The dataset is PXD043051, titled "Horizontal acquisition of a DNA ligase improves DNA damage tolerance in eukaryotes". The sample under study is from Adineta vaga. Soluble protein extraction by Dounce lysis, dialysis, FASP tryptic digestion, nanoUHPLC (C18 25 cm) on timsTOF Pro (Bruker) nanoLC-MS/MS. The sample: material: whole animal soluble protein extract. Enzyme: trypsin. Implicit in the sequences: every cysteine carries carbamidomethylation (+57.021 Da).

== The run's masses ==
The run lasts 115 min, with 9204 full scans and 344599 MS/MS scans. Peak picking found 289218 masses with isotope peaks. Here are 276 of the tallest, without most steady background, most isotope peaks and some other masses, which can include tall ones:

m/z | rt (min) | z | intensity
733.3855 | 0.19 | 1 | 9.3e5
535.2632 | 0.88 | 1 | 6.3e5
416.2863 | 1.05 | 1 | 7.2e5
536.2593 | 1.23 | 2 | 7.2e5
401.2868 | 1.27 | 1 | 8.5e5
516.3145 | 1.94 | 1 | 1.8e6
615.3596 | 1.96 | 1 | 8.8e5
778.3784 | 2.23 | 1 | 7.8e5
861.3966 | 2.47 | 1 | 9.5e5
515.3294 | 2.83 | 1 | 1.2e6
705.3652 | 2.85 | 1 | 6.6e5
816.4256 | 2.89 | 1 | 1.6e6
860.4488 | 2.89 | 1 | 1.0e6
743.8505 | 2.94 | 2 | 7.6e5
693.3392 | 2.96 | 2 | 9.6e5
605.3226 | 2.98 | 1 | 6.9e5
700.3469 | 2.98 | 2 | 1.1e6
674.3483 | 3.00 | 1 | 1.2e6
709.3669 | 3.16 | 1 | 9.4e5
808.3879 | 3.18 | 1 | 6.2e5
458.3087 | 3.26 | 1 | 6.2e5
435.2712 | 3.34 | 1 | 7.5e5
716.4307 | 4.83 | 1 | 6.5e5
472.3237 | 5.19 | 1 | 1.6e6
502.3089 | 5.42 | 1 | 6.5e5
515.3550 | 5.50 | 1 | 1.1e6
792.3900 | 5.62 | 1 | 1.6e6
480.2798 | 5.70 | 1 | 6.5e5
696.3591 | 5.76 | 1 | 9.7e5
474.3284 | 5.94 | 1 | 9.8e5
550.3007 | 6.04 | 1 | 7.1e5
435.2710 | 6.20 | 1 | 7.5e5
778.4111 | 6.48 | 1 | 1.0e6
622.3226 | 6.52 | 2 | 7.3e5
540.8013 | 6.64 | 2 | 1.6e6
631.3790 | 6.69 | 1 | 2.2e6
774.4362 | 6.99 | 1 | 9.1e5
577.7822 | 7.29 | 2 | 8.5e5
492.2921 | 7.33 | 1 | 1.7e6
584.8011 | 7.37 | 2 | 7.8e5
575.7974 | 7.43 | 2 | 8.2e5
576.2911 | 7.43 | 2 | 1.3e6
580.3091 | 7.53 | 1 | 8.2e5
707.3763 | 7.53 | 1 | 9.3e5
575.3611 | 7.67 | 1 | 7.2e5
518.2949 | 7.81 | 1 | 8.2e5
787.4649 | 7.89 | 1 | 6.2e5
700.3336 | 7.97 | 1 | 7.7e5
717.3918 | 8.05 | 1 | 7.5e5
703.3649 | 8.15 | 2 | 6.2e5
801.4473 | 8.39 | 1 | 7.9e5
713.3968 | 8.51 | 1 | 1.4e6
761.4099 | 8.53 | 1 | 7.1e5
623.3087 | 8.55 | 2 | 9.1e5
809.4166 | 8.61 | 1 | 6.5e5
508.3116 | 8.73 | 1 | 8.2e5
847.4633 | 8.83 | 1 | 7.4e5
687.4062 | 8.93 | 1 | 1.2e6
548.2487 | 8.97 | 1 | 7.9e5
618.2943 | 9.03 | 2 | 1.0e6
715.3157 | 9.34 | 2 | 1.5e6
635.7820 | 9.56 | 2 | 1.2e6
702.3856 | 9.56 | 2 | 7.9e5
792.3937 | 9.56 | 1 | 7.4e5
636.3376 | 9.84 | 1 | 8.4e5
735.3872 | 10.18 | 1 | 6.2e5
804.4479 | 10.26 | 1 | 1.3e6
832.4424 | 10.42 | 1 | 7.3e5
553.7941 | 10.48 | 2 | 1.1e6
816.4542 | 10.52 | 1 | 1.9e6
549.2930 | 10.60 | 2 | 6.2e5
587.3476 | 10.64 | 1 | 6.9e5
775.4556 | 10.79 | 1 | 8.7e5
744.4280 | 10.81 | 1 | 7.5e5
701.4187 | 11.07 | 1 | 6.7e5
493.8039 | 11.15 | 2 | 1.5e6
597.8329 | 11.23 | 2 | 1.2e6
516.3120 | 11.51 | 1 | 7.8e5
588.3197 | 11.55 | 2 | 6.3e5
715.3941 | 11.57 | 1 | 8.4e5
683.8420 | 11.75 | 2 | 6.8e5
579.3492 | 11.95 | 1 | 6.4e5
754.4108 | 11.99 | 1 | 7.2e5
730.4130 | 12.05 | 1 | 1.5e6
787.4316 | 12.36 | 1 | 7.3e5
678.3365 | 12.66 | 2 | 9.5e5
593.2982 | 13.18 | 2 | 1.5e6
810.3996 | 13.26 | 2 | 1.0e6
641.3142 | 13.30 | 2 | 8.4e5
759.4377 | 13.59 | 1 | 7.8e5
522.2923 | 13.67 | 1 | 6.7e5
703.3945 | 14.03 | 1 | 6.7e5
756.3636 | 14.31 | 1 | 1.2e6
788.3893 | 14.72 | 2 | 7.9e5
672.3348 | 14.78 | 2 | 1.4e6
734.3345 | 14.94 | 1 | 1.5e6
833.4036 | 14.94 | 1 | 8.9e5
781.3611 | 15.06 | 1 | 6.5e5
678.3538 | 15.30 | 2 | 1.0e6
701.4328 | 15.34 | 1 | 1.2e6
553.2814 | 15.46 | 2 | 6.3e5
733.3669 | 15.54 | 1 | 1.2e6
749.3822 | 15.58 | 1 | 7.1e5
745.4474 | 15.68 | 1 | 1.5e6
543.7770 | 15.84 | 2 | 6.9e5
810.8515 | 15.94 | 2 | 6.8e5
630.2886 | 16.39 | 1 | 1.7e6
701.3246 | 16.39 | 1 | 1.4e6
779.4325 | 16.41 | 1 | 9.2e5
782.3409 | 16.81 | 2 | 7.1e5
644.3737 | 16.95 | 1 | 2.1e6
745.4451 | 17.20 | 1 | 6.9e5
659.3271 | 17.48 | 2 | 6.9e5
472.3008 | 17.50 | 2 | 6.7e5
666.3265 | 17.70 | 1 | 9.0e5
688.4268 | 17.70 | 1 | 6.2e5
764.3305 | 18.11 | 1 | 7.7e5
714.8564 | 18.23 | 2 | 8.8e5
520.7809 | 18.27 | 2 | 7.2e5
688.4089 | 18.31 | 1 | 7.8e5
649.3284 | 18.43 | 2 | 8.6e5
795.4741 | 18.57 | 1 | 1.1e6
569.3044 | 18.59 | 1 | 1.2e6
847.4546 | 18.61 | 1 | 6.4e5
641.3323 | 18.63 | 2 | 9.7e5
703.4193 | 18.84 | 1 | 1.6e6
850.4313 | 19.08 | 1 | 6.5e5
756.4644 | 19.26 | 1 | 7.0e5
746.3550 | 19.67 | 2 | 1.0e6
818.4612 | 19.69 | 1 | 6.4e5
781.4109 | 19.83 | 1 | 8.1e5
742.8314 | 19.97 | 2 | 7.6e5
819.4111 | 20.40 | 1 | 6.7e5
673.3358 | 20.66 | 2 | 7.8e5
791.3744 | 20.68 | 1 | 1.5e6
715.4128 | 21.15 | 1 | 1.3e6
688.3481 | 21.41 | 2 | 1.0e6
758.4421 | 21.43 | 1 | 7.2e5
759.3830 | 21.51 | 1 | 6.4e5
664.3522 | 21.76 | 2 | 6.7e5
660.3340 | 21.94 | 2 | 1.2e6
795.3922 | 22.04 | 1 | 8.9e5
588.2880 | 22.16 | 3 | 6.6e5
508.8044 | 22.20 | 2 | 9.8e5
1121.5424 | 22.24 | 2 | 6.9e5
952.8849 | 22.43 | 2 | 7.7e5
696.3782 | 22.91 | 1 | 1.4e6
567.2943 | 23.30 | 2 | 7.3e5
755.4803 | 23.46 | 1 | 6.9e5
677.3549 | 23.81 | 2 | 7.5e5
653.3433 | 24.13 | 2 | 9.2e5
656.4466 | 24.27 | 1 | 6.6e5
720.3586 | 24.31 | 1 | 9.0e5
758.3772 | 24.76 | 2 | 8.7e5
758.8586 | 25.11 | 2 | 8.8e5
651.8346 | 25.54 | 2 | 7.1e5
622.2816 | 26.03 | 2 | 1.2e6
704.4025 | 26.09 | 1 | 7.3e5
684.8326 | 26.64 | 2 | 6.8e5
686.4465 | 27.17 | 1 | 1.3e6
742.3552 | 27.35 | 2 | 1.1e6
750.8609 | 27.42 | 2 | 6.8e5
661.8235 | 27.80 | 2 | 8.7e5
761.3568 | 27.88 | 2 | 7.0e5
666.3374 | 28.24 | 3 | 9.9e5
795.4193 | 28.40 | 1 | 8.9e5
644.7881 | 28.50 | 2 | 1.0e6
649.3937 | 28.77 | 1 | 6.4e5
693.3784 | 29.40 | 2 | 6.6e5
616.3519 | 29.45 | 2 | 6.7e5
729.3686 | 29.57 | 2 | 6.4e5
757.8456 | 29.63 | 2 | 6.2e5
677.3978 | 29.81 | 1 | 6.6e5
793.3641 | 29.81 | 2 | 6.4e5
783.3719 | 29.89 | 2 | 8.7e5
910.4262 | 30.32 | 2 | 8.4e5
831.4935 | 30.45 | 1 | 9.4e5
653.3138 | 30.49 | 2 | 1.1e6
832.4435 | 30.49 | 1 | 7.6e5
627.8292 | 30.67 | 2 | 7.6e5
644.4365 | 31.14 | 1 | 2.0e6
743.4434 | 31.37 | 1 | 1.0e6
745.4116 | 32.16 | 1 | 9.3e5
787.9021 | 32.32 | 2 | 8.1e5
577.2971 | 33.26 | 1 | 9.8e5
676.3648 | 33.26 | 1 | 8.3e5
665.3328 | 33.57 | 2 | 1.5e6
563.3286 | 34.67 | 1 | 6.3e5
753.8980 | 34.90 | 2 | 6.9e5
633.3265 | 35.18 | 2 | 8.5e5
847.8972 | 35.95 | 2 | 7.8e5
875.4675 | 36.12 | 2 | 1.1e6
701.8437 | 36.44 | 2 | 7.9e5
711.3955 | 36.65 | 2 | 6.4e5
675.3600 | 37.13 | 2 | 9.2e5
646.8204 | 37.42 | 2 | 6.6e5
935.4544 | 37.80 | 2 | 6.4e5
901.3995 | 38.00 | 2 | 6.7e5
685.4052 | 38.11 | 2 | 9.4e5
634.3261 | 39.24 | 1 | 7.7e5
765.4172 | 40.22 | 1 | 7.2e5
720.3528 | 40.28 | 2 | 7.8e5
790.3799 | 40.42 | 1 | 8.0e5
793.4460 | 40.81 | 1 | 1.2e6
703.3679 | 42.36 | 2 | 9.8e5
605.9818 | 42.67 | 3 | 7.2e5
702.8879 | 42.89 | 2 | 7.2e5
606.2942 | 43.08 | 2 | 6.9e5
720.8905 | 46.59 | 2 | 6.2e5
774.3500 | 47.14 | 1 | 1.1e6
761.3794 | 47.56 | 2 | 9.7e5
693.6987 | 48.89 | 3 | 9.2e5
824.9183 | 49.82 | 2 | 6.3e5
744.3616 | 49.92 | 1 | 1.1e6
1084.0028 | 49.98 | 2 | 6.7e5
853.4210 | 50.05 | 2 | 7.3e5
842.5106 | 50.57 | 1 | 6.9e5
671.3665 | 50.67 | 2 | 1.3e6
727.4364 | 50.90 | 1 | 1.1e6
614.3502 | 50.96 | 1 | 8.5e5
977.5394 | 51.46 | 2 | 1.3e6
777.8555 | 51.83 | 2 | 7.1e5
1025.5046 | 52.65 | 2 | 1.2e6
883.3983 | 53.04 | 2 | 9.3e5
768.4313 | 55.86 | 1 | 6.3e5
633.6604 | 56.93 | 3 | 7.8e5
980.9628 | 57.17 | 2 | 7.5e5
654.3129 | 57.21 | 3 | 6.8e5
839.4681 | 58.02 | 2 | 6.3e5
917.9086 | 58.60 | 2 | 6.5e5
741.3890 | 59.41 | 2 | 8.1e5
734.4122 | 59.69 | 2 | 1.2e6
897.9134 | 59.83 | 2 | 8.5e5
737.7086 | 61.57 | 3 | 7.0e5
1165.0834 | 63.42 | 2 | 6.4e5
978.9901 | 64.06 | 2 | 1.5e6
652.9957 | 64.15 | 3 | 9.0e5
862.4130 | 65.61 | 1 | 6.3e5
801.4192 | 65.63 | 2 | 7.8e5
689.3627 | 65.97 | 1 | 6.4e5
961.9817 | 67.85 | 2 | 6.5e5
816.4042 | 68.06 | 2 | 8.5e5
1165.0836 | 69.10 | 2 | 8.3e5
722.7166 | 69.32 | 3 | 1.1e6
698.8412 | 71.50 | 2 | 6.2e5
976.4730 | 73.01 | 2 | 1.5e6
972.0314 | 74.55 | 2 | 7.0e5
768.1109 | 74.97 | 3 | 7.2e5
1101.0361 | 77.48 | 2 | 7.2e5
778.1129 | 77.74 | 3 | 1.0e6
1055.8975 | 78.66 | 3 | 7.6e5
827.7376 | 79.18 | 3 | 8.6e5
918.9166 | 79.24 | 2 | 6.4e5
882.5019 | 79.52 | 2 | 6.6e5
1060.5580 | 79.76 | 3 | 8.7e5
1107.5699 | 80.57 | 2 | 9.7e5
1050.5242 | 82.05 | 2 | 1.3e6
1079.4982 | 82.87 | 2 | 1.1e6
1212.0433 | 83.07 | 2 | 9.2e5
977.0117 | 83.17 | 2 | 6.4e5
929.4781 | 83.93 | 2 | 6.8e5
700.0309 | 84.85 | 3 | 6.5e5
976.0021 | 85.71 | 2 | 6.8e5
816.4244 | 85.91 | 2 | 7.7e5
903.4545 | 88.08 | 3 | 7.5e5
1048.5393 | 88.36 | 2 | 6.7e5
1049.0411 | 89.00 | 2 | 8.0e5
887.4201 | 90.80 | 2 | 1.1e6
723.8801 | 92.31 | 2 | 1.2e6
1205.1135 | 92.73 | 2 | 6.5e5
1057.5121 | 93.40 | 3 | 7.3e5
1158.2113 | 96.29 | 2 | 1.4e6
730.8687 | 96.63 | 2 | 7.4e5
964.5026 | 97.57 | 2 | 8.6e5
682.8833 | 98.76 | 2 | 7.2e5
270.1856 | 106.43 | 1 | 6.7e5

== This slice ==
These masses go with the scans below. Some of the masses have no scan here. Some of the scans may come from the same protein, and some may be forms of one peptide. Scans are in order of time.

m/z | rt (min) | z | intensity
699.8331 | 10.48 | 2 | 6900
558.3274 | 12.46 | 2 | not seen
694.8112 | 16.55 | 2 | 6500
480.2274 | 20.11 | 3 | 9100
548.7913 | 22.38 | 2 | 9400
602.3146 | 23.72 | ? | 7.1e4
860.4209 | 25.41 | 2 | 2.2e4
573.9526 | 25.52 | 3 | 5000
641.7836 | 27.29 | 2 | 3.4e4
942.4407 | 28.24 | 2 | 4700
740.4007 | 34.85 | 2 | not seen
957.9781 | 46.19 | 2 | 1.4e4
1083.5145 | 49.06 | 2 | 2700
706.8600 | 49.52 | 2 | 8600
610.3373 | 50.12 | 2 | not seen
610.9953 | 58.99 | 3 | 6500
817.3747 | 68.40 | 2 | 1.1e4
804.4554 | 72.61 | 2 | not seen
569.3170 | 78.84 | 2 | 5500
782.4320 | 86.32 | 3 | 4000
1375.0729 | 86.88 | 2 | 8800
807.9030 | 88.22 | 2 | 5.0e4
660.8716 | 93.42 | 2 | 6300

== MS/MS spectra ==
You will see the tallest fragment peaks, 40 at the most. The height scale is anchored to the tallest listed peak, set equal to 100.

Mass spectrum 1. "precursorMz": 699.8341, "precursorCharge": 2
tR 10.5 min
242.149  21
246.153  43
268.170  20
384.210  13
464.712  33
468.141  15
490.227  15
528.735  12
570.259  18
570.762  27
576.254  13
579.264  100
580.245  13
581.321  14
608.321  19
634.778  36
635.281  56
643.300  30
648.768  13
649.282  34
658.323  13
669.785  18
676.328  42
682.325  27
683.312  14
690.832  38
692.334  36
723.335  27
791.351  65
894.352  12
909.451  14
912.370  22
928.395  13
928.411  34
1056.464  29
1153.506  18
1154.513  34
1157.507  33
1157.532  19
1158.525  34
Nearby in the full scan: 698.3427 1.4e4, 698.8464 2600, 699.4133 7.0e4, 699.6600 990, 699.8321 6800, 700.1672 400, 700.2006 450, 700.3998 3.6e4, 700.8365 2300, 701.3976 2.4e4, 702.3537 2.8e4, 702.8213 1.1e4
Identified fragments:
246.15	y2
490.23	y4
676.33	y6
791.35	y7
928.41	y8
464.71	y8^2
1056.46	y10
528.74	y10^2
1157.51	y11
579.26	y11^2
643.30	y12^2
242.15	b2
608.32	b6
723.34	b7
909.45	b9
1153.51	b11
658.32	y6-H2O
570.26	y11-H2O^2
634.78	y12-NH3^2
690.83	prec-H2O^2
635.28	y12-NH3^2 13C
Ranked matches:
1) IQTGAHDSVEDAR (0.99)

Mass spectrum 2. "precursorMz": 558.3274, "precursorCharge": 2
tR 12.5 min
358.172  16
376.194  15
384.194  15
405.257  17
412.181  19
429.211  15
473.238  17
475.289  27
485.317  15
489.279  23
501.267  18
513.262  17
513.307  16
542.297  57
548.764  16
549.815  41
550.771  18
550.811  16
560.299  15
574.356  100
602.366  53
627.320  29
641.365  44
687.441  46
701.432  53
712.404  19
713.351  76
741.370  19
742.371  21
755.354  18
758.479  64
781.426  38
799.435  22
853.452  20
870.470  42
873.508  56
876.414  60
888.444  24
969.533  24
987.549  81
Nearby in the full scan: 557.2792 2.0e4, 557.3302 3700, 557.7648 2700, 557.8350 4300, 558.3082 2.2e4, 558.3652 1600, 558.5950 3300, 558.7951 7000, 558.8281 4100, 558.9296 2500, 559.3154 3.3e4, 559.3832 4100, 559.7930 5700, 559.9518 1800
Identified fragments: nothing assigned
Ranked matches: no reliable match

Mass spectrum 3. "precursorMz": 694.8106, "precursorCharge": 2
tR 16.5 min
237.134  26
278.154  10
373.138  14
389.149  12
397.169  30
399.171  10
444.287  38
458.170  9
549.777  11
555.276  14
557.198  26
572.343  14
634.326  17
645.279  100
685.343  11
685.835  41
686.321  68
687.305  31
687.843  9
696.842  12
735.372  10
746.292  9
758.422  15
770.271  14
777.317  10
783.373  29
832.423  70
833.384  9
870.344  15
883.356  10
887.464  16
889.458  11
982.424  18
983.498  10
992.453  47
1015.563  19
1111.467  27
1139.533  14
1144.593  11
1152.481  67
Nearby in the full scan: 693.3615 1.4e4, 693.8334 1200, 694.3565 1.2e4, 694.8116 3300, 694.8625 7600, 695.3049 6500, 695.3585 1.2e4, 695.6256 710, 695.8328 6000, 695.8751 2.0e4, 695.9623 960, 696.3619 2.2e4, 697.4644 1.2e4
Identified fragments:
278.15	y2
634.33	y5
735.37	y6
832.42	y7
992.45	y8
1152.48	y9
645.28	y10^2
237.13	b2
397.17	b3
557.20	b4
982.42	b8
1111.47	b9
555.28	internal PTNIE
686.32	internal PTNIEM
Ranked matches:
1) VHCCPTNIEMK (0.99)

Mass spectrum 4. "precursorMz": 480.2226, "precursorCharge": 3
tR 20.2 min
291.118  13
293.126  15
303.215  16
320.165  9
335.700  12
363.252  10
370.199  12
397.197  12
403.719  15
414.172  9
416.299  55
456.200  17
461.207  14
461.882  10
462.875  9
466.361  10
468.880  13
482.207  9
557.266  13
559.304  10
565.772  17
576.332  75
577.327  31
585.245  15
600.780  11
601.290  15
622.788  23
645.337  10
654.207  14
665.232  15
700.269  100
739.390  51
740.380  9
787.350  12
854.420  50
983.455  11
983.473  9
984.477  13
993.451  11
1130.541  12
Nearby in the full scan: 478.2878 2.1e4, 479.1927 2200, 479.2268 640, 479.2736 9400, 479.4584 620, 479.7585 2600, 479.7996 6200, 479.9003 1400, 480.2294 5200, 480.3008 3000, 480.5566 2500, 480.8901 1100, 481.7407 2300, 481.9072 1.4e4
Identified fragments:
303.22	y2
416.30	y3
576.33	y4
739.39	y5
370.20	y5^2
854.42	y6
983.46	y7
1130.54	y8
565.77	y8^2
622.79	y9^2
456.20	b4
585.25	b5
293.13	b5^2
700.27	b6
559.30	y4-NH3
557.27	y8-NH3^2
291.12	b3-H2O
Ranked matches:
1) GHNFEDYCLKR (0.99)

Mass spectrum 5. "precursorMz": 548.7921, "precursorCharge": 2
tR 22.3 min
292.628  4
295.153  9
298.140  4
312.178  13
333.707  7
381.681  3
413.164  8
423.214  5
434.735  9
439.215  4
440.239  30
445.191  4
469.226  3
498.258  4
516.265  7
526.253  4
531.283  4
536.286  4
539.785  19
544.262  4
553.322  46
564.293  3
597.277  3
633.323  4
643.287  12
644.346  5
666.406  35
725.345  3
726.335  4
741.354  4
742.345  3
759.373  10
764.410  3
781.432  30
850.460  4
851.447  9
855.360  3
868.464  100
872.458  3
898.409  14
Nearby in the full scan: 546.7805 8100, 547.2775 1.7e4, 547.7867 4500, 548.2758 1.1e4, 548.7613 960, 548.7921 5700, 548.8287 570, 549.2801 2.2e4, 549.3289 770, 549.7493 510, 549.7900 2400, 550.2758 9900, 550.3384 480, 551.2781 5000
Identified fragments:
312.18	y2
440.24	y3
553.32	y4
666.41	y5
333.71	y5^2
781.43	y6
868.46	y7
434.74	y7^2
544.26	b5
295.15	y2-NH3
423.21	y3-NH3
764.41	y6-NH3
850.46	y7-H2O
298.14	b3-H2O
413.16	b4-H2O
526.25	b5-H2O
516.27	a5
539.79	prec-H2O^2
Ranked matches:
1) EVSDIIQHR (0.95)

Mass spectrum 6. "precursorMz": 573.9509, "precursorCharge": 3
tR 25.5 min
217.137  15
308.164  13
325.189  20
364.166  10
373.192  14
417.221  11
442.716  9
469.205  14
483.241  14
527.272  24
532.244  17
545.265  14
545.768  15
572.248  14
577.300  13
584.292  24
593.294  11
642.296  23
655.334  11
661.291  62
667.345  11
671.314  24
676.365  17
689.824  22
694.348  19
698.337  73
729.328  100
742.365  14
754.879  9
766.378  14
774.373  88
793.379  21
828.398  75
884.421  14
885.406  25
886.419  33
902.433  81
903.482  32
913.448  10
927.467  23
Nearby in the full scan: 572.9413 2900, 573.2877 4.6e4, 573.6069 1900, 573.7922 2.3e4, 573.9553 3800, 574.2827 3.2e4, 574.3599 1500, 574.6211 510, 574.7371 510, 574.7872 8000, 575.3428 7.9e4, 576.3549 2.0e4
Identified fragments:
527.27	y4
642.30	y5
729.33	y6
828.40	y7
927.47	y8
698.34	y12^2
754.88	y13^2
325.19	b3
793.38	b7
689.82	y12-NH3^2
308.16	b3-NH3
469.21	internal PNEQ
667.35	internal PNEQVV
Ranked matches:
1) NPLPNEQVVSDQHSR (0.99)

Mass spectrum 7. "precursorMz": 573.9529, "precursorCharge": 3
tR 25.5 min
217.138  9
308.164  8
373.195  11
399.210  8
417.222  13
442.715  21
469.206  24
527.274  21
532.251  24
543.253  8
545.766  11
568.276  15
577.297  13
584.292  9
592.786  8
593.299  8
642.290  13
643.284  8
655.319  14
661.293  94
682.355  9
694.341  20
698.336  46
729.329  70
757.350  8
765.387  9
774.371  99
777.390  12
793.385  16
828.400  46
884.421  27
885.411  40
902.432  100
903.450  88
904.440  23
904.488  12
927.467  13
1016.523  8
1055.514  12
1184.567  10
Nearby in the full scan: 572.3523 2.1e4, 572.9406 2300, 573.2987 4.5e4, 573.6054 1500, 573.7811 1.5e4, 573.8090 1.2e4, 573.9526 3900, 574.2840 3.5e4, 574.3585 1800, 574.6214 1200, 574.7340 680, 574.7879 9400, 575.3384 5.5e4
Same precursor as scan 6 and at about the same time. The peaks in common include scan 6's b7, y4, y5, y6, y7, y8 and y12^2.
Identified fragments:
399.21	y3
527.27	y4
642.29	y5
729.33	y6
828.40	y7
927.47	y8
1055.51	y9
1184.57	y10
592.79	y10^2
698.34	y12^2
793.39	b7
308.16	b3-NH3
765.39	a7
568.28	prec-NH3^3
469.21	internal PNEQ
Ranked matches:
1) NPLPNEQVVSDQHSR (0.99)

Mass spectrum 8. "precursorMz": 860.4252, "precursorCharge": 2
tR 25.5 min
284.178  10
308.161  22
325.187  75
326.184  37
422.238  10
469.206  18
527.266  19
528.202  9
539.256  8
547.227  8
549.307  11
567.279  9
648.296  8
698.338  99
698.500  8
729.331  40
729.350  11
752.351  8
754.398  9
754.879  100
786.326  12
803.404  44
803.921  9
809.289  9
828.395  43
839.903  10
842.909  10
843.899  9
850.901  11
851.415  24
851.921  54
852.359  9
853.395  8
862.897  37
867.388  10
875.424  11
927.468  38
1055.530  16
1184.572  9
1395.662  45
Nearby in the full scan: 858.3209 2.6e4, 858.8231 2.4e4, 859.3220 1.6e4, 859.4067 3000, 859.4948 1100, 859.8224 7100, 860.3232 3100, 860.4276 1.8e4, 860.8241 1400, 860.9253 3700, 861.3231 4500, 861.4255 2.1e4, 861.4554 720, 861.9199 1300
Same neutral mass as scan 7, in a different charge state and at about the same time. Shared peaks include scan 7's y4, y6, y7, y8, y9, y10 and y12^2.
Identified fragments:
527.27	y4
729.33	y6
828.40	y7
927.47	y8
1055.53	y9
1184.57	y10
1395.66	y12
698.34	y12^2
754.88	y13^2
803.40	y14^2
325.19	b3
422.24	b4
308.16	b3-NH3
648.30	b6-NH3
875.42	b8-NH3
851.42	prec-H2O^2
851.92	prec-NH3^2
469.21	internal PNEQ
Ranked matches:
1) NPLPNEQVVSDQHSR (0.99)

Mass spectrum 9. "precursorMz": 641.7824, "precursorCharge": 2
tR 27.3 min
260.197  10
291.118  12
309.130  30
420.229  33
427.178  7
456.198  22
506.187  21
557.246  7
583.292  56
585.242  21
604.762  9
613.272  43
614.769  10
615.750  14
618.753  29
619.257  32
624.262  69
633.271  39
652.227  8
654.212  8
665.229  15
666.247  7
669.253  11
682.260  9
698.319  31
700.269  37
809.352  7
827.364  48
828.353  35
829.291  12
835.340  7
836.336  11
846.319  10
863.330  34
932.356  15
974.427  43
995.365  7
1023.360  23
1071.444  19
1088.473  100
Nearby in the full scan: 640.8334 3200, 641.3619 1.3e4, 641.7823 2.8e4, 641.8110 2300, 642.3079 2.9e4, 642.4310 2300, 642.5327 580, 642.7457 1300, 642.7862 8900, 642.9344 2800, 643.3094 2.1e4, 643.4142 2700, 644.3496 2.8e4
Against scan 4, the neutral mass is about 156.10 Da lighter. Shared peaks include scan 4's b4, b5 and b6. Shifted by that mass: that scan's y3 to 260.20 (y2 here), y4 to 420.23 (y3 here), y5 to 583.29 (y4 here), y6 to 698.32 (y5 here), y7 to 827.36 (y6 here).
Identified fragments:
260.20	y2
420.23	y3
583.29	y4
698.32	y5
827.36	y6
974.43	y7
1088.47	y8
613.27	y9^2
309.13	b3
456.20	b4
585.24	b5
700.27	b6
863.33	b7
1023.36	b8
809.35	y6-H2O
1071.44	y8-NH3
604.76	y9-NH3^2
291.12	b3-H2O
682.26	b6-H2O
557.25	a5
835.34	a7
995.37	a8
633.27	prec-NH3^2
506.19	internal NFED
Ranked matches:
1) GHNFEDYCLK (0.99)

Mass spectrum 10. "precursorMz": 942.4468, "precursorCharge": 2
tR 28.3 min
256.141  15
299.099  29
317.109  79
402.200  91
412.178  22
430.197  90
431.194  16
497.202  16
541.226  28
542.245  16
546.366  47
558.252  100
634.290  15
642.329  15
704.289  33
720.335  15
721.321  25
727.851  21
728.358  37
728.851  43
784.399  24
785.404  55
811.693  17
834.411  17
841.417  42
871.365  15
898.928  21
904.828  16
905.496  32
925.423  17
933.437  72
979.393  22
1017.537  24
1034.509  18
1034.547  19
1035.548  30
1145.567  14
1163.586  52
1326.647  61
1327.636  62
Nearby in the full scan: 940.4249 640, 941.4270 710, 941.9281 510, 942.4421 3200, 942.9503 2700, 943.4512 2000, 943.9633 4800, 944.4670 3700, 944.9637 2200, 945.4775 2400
Identified fragments:
546.37	y5
905.50	y8
1034.55	y9
1163.59	y10
1326.65	y11
727.85	y12^2
784.40	y13^2
841.42	y14^2
898.93	y15^2
317.11	b3
430.20	b4
558.25	b5
721.32	b6
979.39	b8
1145.57	y10-H2O
299.10	b3-H2O
412.18	b4-H2O
541.23	b5-NH3
704.29	b6-NH3
402.20	a4
933.44	prec-H2O^2
728.36	y12^2 13C
Ranked matches:
1) SDNIQYEETEEGTLKK (0.99)

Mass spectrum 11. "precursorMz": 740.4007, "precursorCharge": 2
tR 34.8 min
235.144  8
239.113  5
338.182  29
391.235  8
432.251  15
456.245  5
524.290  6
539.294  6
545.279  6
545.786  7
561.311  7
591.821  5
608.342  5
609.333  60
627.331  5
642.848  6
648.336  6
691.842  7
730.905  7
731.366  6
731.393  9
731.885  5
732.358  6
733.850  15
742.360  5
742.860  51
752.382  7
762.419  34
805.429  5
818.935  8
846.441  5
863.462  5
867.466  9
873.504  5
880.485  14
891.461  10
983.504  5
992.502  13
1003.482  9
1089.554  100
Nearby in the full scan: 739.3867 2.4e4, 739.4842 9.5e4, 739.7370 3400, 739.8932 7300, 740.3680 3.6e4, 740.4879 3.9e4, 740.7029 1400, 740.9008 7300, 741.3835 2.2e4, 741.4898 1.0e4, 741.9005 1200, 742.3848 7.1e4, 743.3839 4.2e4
Identified fragments: nothing assigned
Ranked matches: none found

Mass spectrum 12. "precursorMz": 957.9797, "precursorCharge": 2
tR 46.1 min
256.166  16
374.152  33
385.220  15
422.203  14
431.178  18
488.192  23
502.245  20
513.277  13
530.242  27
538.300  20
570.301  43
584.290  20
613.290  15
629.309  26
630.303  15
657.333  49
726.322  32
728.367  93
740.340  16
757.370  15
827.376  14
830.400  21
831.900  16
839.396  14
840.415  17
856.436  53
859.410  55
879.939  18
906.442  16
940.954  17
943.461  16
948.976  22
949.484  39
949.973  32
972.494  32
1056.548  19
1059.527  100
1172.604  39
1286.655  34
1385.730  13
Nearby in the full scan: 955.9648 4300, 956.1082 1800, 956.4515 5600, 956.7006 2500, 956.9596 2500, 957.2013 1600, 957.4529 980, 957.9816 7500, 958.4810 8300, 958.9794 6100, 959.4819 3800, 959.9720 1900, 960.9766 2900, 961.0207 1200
Identified fragments: nothing assigned
Ranked matches: unassigned

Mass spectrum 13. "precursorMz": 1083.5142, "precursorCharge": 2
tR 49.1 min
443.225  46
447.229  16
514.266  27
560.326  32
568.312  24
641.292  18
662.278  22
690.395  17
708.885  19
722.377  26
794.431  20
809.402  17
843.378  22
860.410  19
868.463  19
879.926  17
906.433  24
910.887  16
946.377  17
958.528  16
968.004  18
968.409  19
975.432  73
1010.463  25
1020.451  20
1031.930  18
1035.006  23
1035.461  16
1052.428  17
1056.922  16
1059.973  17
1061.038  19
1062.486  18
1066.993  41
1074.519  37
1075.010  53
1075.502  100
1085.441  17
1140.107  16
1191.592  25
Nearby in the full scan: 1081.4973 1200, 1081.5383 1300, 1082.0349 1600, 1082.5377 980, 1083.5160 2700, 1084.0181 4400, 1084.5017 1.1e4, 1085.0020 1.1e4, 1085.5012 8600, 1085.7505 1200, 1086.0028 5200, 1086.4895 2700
Identified fragments: nothing assigned
Ranked matches: no confident match

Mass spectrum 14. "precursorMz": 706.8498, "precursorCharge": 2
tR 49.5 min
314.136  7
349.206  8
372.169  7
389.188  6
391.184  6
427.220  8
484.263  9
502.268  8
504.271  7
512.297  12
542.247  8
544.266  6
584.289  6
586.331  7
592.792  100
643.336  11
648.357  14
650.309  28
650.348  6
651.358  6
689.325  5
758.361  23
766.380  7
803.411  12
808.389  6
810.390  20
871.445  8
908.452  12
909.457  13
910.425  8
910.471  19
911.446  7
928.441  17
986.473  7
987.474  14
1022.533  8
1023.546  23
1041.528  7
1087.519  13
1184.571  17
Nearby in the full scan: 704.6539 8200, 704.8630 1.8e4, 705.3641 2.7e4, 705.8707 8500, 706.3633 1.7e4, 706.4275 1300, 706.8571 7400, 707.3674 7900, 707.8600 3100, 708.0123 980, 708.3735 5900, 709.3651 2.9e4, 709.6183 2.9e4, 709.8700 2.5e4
Identified fragments:
512.30	y4
643.34	y5
758.36	y6
871.45	y7
986.47	y8
1087.52	y9
544.27	y9^2
1184.57	y10
592.79	y10^2
650.31	y11^2
427.22	b4
542.25	b5
314.14	internal DPT
Ranked matches:
1) LDPTDIDMHLSR (0.99)

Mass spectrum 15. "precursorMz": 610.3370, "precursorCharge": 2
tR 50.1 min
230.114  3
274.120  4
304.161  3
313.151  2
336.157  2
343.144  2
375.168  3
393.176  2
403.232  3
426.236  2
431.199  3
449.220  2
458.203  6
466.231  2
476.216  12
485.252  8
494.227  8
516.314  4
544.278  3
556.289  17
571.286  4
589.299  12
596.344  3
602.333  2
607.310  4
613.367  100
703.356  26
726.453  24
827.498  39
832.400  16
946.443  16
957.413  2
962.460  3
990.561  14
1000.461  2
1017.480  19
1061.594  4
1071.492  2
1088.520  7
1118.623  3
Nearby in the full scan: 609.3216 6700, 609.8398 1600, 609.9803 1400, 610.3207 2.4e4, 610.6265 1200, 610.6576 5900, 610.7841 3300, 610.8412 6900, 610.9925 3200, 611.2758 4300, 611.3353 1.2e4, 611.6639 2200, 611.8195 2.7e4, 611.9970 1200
Identified fragments:
304.16	y2
516.31	y4
613.37	y5
726.45	y6
827.50	y7
990.56	y8
1061.59	y9
1118.62	y10
230.11	b3
393.18	b4
494.23	b5
607.31	b6
596.34	y5-NH3
375.17	b4-H2O
476.22	b5-H2O
589.30	b6-H2O
466.23	a5
336.16	internal AYT
Ranked matches:
1) TGAYTIPVIER (0.80)
2) TGAYTIPIVER (0.10)

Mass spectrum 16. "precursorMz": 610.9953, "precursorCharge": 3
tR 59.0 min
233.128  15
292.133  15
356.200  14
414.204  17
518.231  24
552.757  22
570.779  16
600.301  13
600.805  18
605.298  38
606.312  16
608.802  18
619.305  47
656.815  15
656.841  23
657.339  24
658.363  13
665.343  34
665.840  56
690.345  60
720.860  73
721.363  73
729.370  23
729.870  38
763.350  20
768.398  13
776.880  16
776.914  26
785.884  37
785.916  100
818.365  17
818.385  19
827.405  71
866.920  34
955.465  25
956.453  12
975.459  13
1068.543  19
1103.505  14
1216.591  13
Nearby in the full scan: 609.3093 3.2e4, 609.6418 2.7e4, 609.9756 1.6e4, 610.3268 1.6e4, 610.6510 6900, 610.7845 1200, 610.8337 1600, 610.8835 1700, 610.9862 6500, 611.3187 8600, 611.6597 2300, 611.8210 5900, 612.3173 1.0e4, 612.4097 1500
Identified fragments:
818.37	y6
1103.51	y9
1216.59	y10
608.80	y10^2
665.34	y11^2
729.37	y12^2
785.92	y13^2
956.45	y8-H2O
656.82	y11-NH3^2
720.86	y12-NH3^2
776.91	y13-H2O^2
721.36	y12-NH3^2 13C
729.87	y12^2 13C
Ranked matches:
1) FILQILEGVHHMHEK (0.90)

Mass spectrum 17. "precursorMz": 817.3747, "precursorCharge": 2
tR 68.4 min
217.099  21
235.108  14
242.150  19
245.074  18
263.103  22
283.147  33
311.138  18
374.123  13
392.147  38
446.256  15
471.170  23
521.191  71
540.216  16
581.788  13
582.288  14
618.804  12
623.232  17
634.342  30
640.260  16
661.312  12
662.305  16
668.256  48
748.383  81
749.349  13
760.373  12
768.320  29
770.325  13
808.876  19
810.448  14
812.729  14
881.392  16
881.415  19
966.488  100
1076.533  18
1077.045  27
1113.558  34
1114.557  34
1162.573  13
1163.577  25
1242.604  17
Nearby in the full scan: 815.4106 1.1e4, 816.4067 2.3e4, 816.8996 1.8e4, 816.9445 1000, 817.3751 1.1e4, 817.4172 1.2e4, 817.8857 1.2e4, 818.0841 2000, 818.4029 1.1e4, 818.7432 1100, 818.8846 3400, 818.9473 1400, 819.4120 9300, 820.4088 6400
Identified fragments:
446.26	y4
634.34	y6
748.38	y7
966.49	y9
1113.56	y10
1242.60	y11
263.10	b2
392.15	b3
521.19	b4
668.26	b5
235.11	a2
640.26	a5
374.12	internal DEE
1114.56	y10 13C
Ranked matches:
1) FDEEFFANTSDLAK (0.99)

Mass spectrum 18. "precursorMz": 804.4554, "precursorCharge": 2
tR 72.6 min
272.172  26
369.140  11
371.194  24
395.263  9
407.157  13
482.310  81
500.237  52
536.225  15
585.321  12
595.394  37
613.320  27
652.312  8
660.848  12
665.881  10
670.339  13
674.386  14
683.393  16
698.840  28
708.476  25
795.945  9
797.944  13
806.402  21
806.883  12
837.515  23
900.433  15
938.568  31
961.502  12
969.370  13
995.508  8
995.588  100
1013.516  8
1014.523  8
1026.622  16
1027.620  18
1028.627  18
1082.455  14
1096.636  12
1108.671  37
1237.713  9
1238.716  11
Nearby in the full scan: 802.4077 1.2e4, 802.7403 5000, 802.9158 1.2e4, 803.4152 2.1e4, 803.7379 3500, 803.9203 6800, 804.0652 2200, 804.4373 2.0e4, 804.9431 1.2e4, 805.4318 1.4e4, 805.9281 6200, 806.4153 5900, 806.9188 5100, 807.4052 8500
Identified fragments:
272.17	y2
482.31	y4
595.39	y5
708.48	y6
837.52	y7
938.57	y8
995.59	y9
1108.67	y10
1237.71	y11
683.39	y12^2
371.19	b3
500.24	b4
613.32	b5
670.34	b6
900.43	b8
1013.52	b9
674.39	y12-H2O^2
995.51	b9-H2O
585.32	a5
795.95	prec-NH3^2
1014.52	b9 13C
1238.72	y11 13C
Ranked matches:
1) IEQELGTEILPIPR (0.99)

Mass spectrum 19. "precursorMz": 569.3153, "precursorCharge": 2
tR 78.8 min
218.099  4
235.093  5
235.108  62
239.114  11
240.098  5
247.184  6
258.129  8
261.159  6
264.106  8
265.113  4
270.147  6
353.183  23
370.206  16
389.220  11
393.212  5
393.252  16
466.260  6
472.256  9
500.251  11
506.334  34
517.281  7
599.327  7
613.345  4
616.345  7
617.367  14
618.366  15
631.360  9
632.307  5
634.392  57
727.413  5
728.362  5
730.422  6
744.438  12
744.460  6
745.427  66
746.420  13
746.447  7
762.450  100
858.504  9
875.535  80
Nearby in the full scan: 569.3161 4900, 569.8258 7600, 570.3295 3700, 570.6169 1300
Identified fragments:
393.25	y3
506.33	y4
634.39	y5
762.45	y6
875.54	y7
632.31	b5
617.37	y5-NH3
745.43	y6-NH3
858.50	y7-NH3
728.36	b6-NH3
235.11	a2
261.16	internal FI
370.21	internal IQQ
389.22	internal FIQ
517.28	internal FIQQ
Ranked matches:
1) DFIQQLFVK (0.90)

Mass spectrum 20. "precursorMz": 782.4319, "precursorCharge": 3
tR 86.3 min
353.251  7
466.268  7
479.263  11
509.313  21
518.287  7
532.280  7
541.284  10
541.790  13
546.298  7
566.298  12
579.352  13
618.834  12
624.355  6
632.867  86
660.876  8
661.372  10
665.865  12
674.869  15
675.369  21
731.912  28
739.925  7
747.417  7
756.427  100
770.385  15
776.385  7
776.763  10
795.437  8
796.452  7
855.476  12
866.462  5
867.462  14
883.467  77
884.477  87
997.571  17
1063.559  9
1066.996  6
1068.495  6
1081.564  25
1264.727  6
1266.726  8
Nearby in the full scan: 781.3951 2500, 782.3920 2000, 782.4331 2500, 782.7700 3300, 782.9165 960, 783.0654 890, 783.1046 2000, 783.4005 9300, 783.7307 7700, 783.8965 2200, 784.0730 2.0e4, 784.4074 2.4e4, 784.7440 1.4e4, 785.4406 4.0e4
Identified fragments:
546.30	y5
756.43	y7
884.48	y8
997.57	y9
1264.73	y12
632.87	y12^2
731.91	y14^2
479.26	b4
566.30	b5
770.39	b7
883.47	b8
1081.56	b10
541.28	b10^2
674.87	b13^2
795.44	b15^2
866.46	y8-H2O
867.46	y8-NH3
624.36	y12-NH3^2
1063.56	b10-H2O
532.28	b10-H2O^2
665.87	b13-H2O^2
855.48	a8
776.76	prec-NH3^3
466.27	internal PTPGL
579.35	internal PTPGLI
541.79	b10^2 13C
675.37	b13^2 13C
Ranked matches:
1) IDHLSFGLPTPGLIQPLNGDLK (0.90)

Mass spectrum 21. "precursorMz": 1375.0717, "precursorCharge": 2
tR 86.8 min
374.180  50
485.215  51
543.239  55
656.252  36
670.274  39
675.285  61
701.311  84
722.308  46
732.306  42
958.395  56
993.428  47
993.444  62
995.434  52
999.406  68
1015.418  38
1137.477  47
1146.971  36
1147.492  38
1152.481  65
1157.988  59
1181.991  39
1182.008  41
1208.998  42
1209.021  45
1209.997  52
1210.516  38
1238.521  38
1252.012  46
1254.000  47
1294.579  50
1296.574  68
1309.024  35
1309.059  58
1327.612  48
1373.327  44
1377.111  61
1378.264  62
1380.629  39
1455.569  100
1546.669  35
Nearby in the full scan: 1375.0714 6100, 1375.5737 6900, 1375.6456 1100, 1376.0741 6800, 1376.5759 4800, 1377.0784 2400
Identified fragments: nothing assigned
Ranked matches: no confident match

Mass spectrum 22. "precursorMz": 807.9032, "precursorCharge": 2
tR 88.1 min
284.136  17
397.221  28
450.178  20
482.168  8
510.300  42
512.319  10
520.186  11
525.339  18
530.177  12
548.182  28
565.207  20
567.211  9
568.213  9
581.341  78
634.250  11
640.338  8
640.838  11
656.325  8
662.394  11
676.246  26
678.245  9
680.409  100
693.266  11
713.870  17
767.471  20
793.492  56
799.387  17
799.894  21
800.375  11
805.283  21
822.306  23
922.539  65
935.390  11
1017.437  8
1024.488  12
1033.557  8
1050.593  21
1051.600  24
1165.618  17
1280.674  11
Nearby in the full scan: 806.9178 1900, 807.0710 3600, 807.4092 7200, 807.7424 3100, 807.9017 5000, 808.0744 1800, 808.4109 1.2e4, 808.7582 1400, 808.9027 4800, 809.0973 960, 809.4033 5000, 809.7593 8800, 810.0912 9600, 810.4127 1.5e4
Identified fragments: nothing assigned
Ranked matches: unassigned

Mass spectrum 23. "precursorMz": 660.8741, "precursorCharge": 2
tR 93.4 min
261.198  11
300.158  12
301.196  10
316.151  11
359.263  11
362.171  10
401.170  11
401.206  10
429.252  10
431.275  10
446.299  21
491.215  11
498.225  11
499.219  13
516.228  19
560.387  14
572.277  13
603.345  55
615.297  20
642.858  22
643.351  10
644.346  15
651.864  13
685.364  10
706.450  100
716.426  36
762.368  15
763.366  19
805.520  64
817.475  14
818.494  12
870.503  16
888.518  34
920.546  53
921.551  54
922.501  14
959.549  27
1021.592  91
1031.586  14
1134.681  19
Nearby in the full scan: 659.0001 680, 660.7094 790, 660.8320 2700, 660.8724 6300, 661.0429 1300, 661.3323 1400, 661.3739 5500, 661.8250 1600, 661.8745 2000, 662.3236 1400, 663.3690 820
Identified fragments:
359.26	y3
446.30	y4
805.52	y7
920.55	y8
1021.59	y9
1134.68	y10
300.16	b3
401.21	b4
516.23	b5
498.23	b5-H2O
651.86	prec-H2O^2
921.55	y8 13C
Ranked matches:
1) ADLTDIFVSVLK (0.95)

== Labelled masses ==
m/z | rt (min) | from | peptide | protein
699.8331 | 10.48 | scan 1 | IQTGAHDSVEDAR | RNA exonuclease 4 (A0A813STR6)
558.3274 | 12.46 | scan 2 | unknown | -
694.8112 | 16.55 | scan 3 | VHCCPTNIEMK | Protein kinase domain-containing protein (A0A816EU92)
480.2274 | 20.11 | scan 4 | GHNFEDYCLKR | RNA helicase (A0A813MB15)
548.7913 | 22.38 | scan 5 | EVSDIIQHR | RNA exonuclease 4 (A0A813STR6)
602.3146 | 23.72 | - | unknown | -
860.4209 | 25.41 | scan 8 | NPLPNEQVVSDQHSR | Protein kinase domain-containing protein (A0A816EU92)
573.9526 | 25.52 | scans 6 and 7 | NPLPNEQVVSDQHSR | Protein kinase domain-containing protein (A0A816EU92)
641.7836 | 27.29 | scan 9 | GHNFEDYCLK | RNA helicase (A0A813MB15)
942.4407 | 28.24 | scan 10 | SDNIQYEETEEGTLKK | Protein kinase domain-containing protein (A0A816EU92)
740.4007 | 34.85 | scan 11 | unknown | -
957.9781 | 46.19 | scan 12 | unknown | -
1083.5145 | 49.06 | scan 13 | unknown | -
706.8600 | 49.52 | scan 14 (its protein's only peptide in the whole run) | LDPTDIDMHLSR | Uncharacterized protein (A0A819MTY3) (rests on one peptide)
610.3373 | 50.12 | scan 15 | TGAYTIPVIER (uncertain) | -
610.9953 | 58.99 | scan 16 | FILQILEGVHHMHEK | Protein kinase domain-containing protein (A0A816EU92)
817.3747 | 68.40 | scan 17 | FDEEFFANTSDLAK | Protein kinase domain-containing protein (A0A816EU92)
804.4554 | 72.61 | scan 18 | IEQELGTEILPIPR | RNA helicase (A0A813MB15)
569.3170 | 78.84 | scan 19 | DFIQQLFVK | Protein kinase domain-containing protein (A0A816EU92)
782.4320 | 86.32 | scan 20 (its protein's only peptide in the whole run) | IDHLSFGLPTPGLIQPLNGDLK | Uncharacterized protein (A0A814ADP5) (rests on one peptide)
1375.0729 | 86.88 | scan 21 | unknown | -
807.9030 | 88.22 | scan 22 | unknown | -
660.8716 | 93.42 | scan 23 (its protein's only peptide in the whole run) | ADLTDIFVSVLK | Integrator complex subunit 14 (A0A813ZGK6) (rests on one peptide)

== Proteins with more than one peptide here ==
- Scans 1 and 5: 2 peptides of RNA exonuclease 4 (EDS130_LOCUS30474, A0A813STR6, Adineta ricciae). These scans cover residues 116-124 and 179-191 of its 245 residues.
- Scans 3, 6, 7, 8, 10, 16, 17 and 19: 6 peptides of Protein kinase domain-containing protein (XAT740_LOCUS54866, A0A816EU92, Adineta ricciae). These scans cover residues 145-159, 260-282, 398-408, 448-462 and 501-516 of its 630 residues.
- Scans 4, 9 and 18: 3 peptides of RNA helicase (IZO911_LOCUS1010, A0A813MB15, Adineta steineri). These scans cover residues 60-70 and 413-426 of its 451 residues.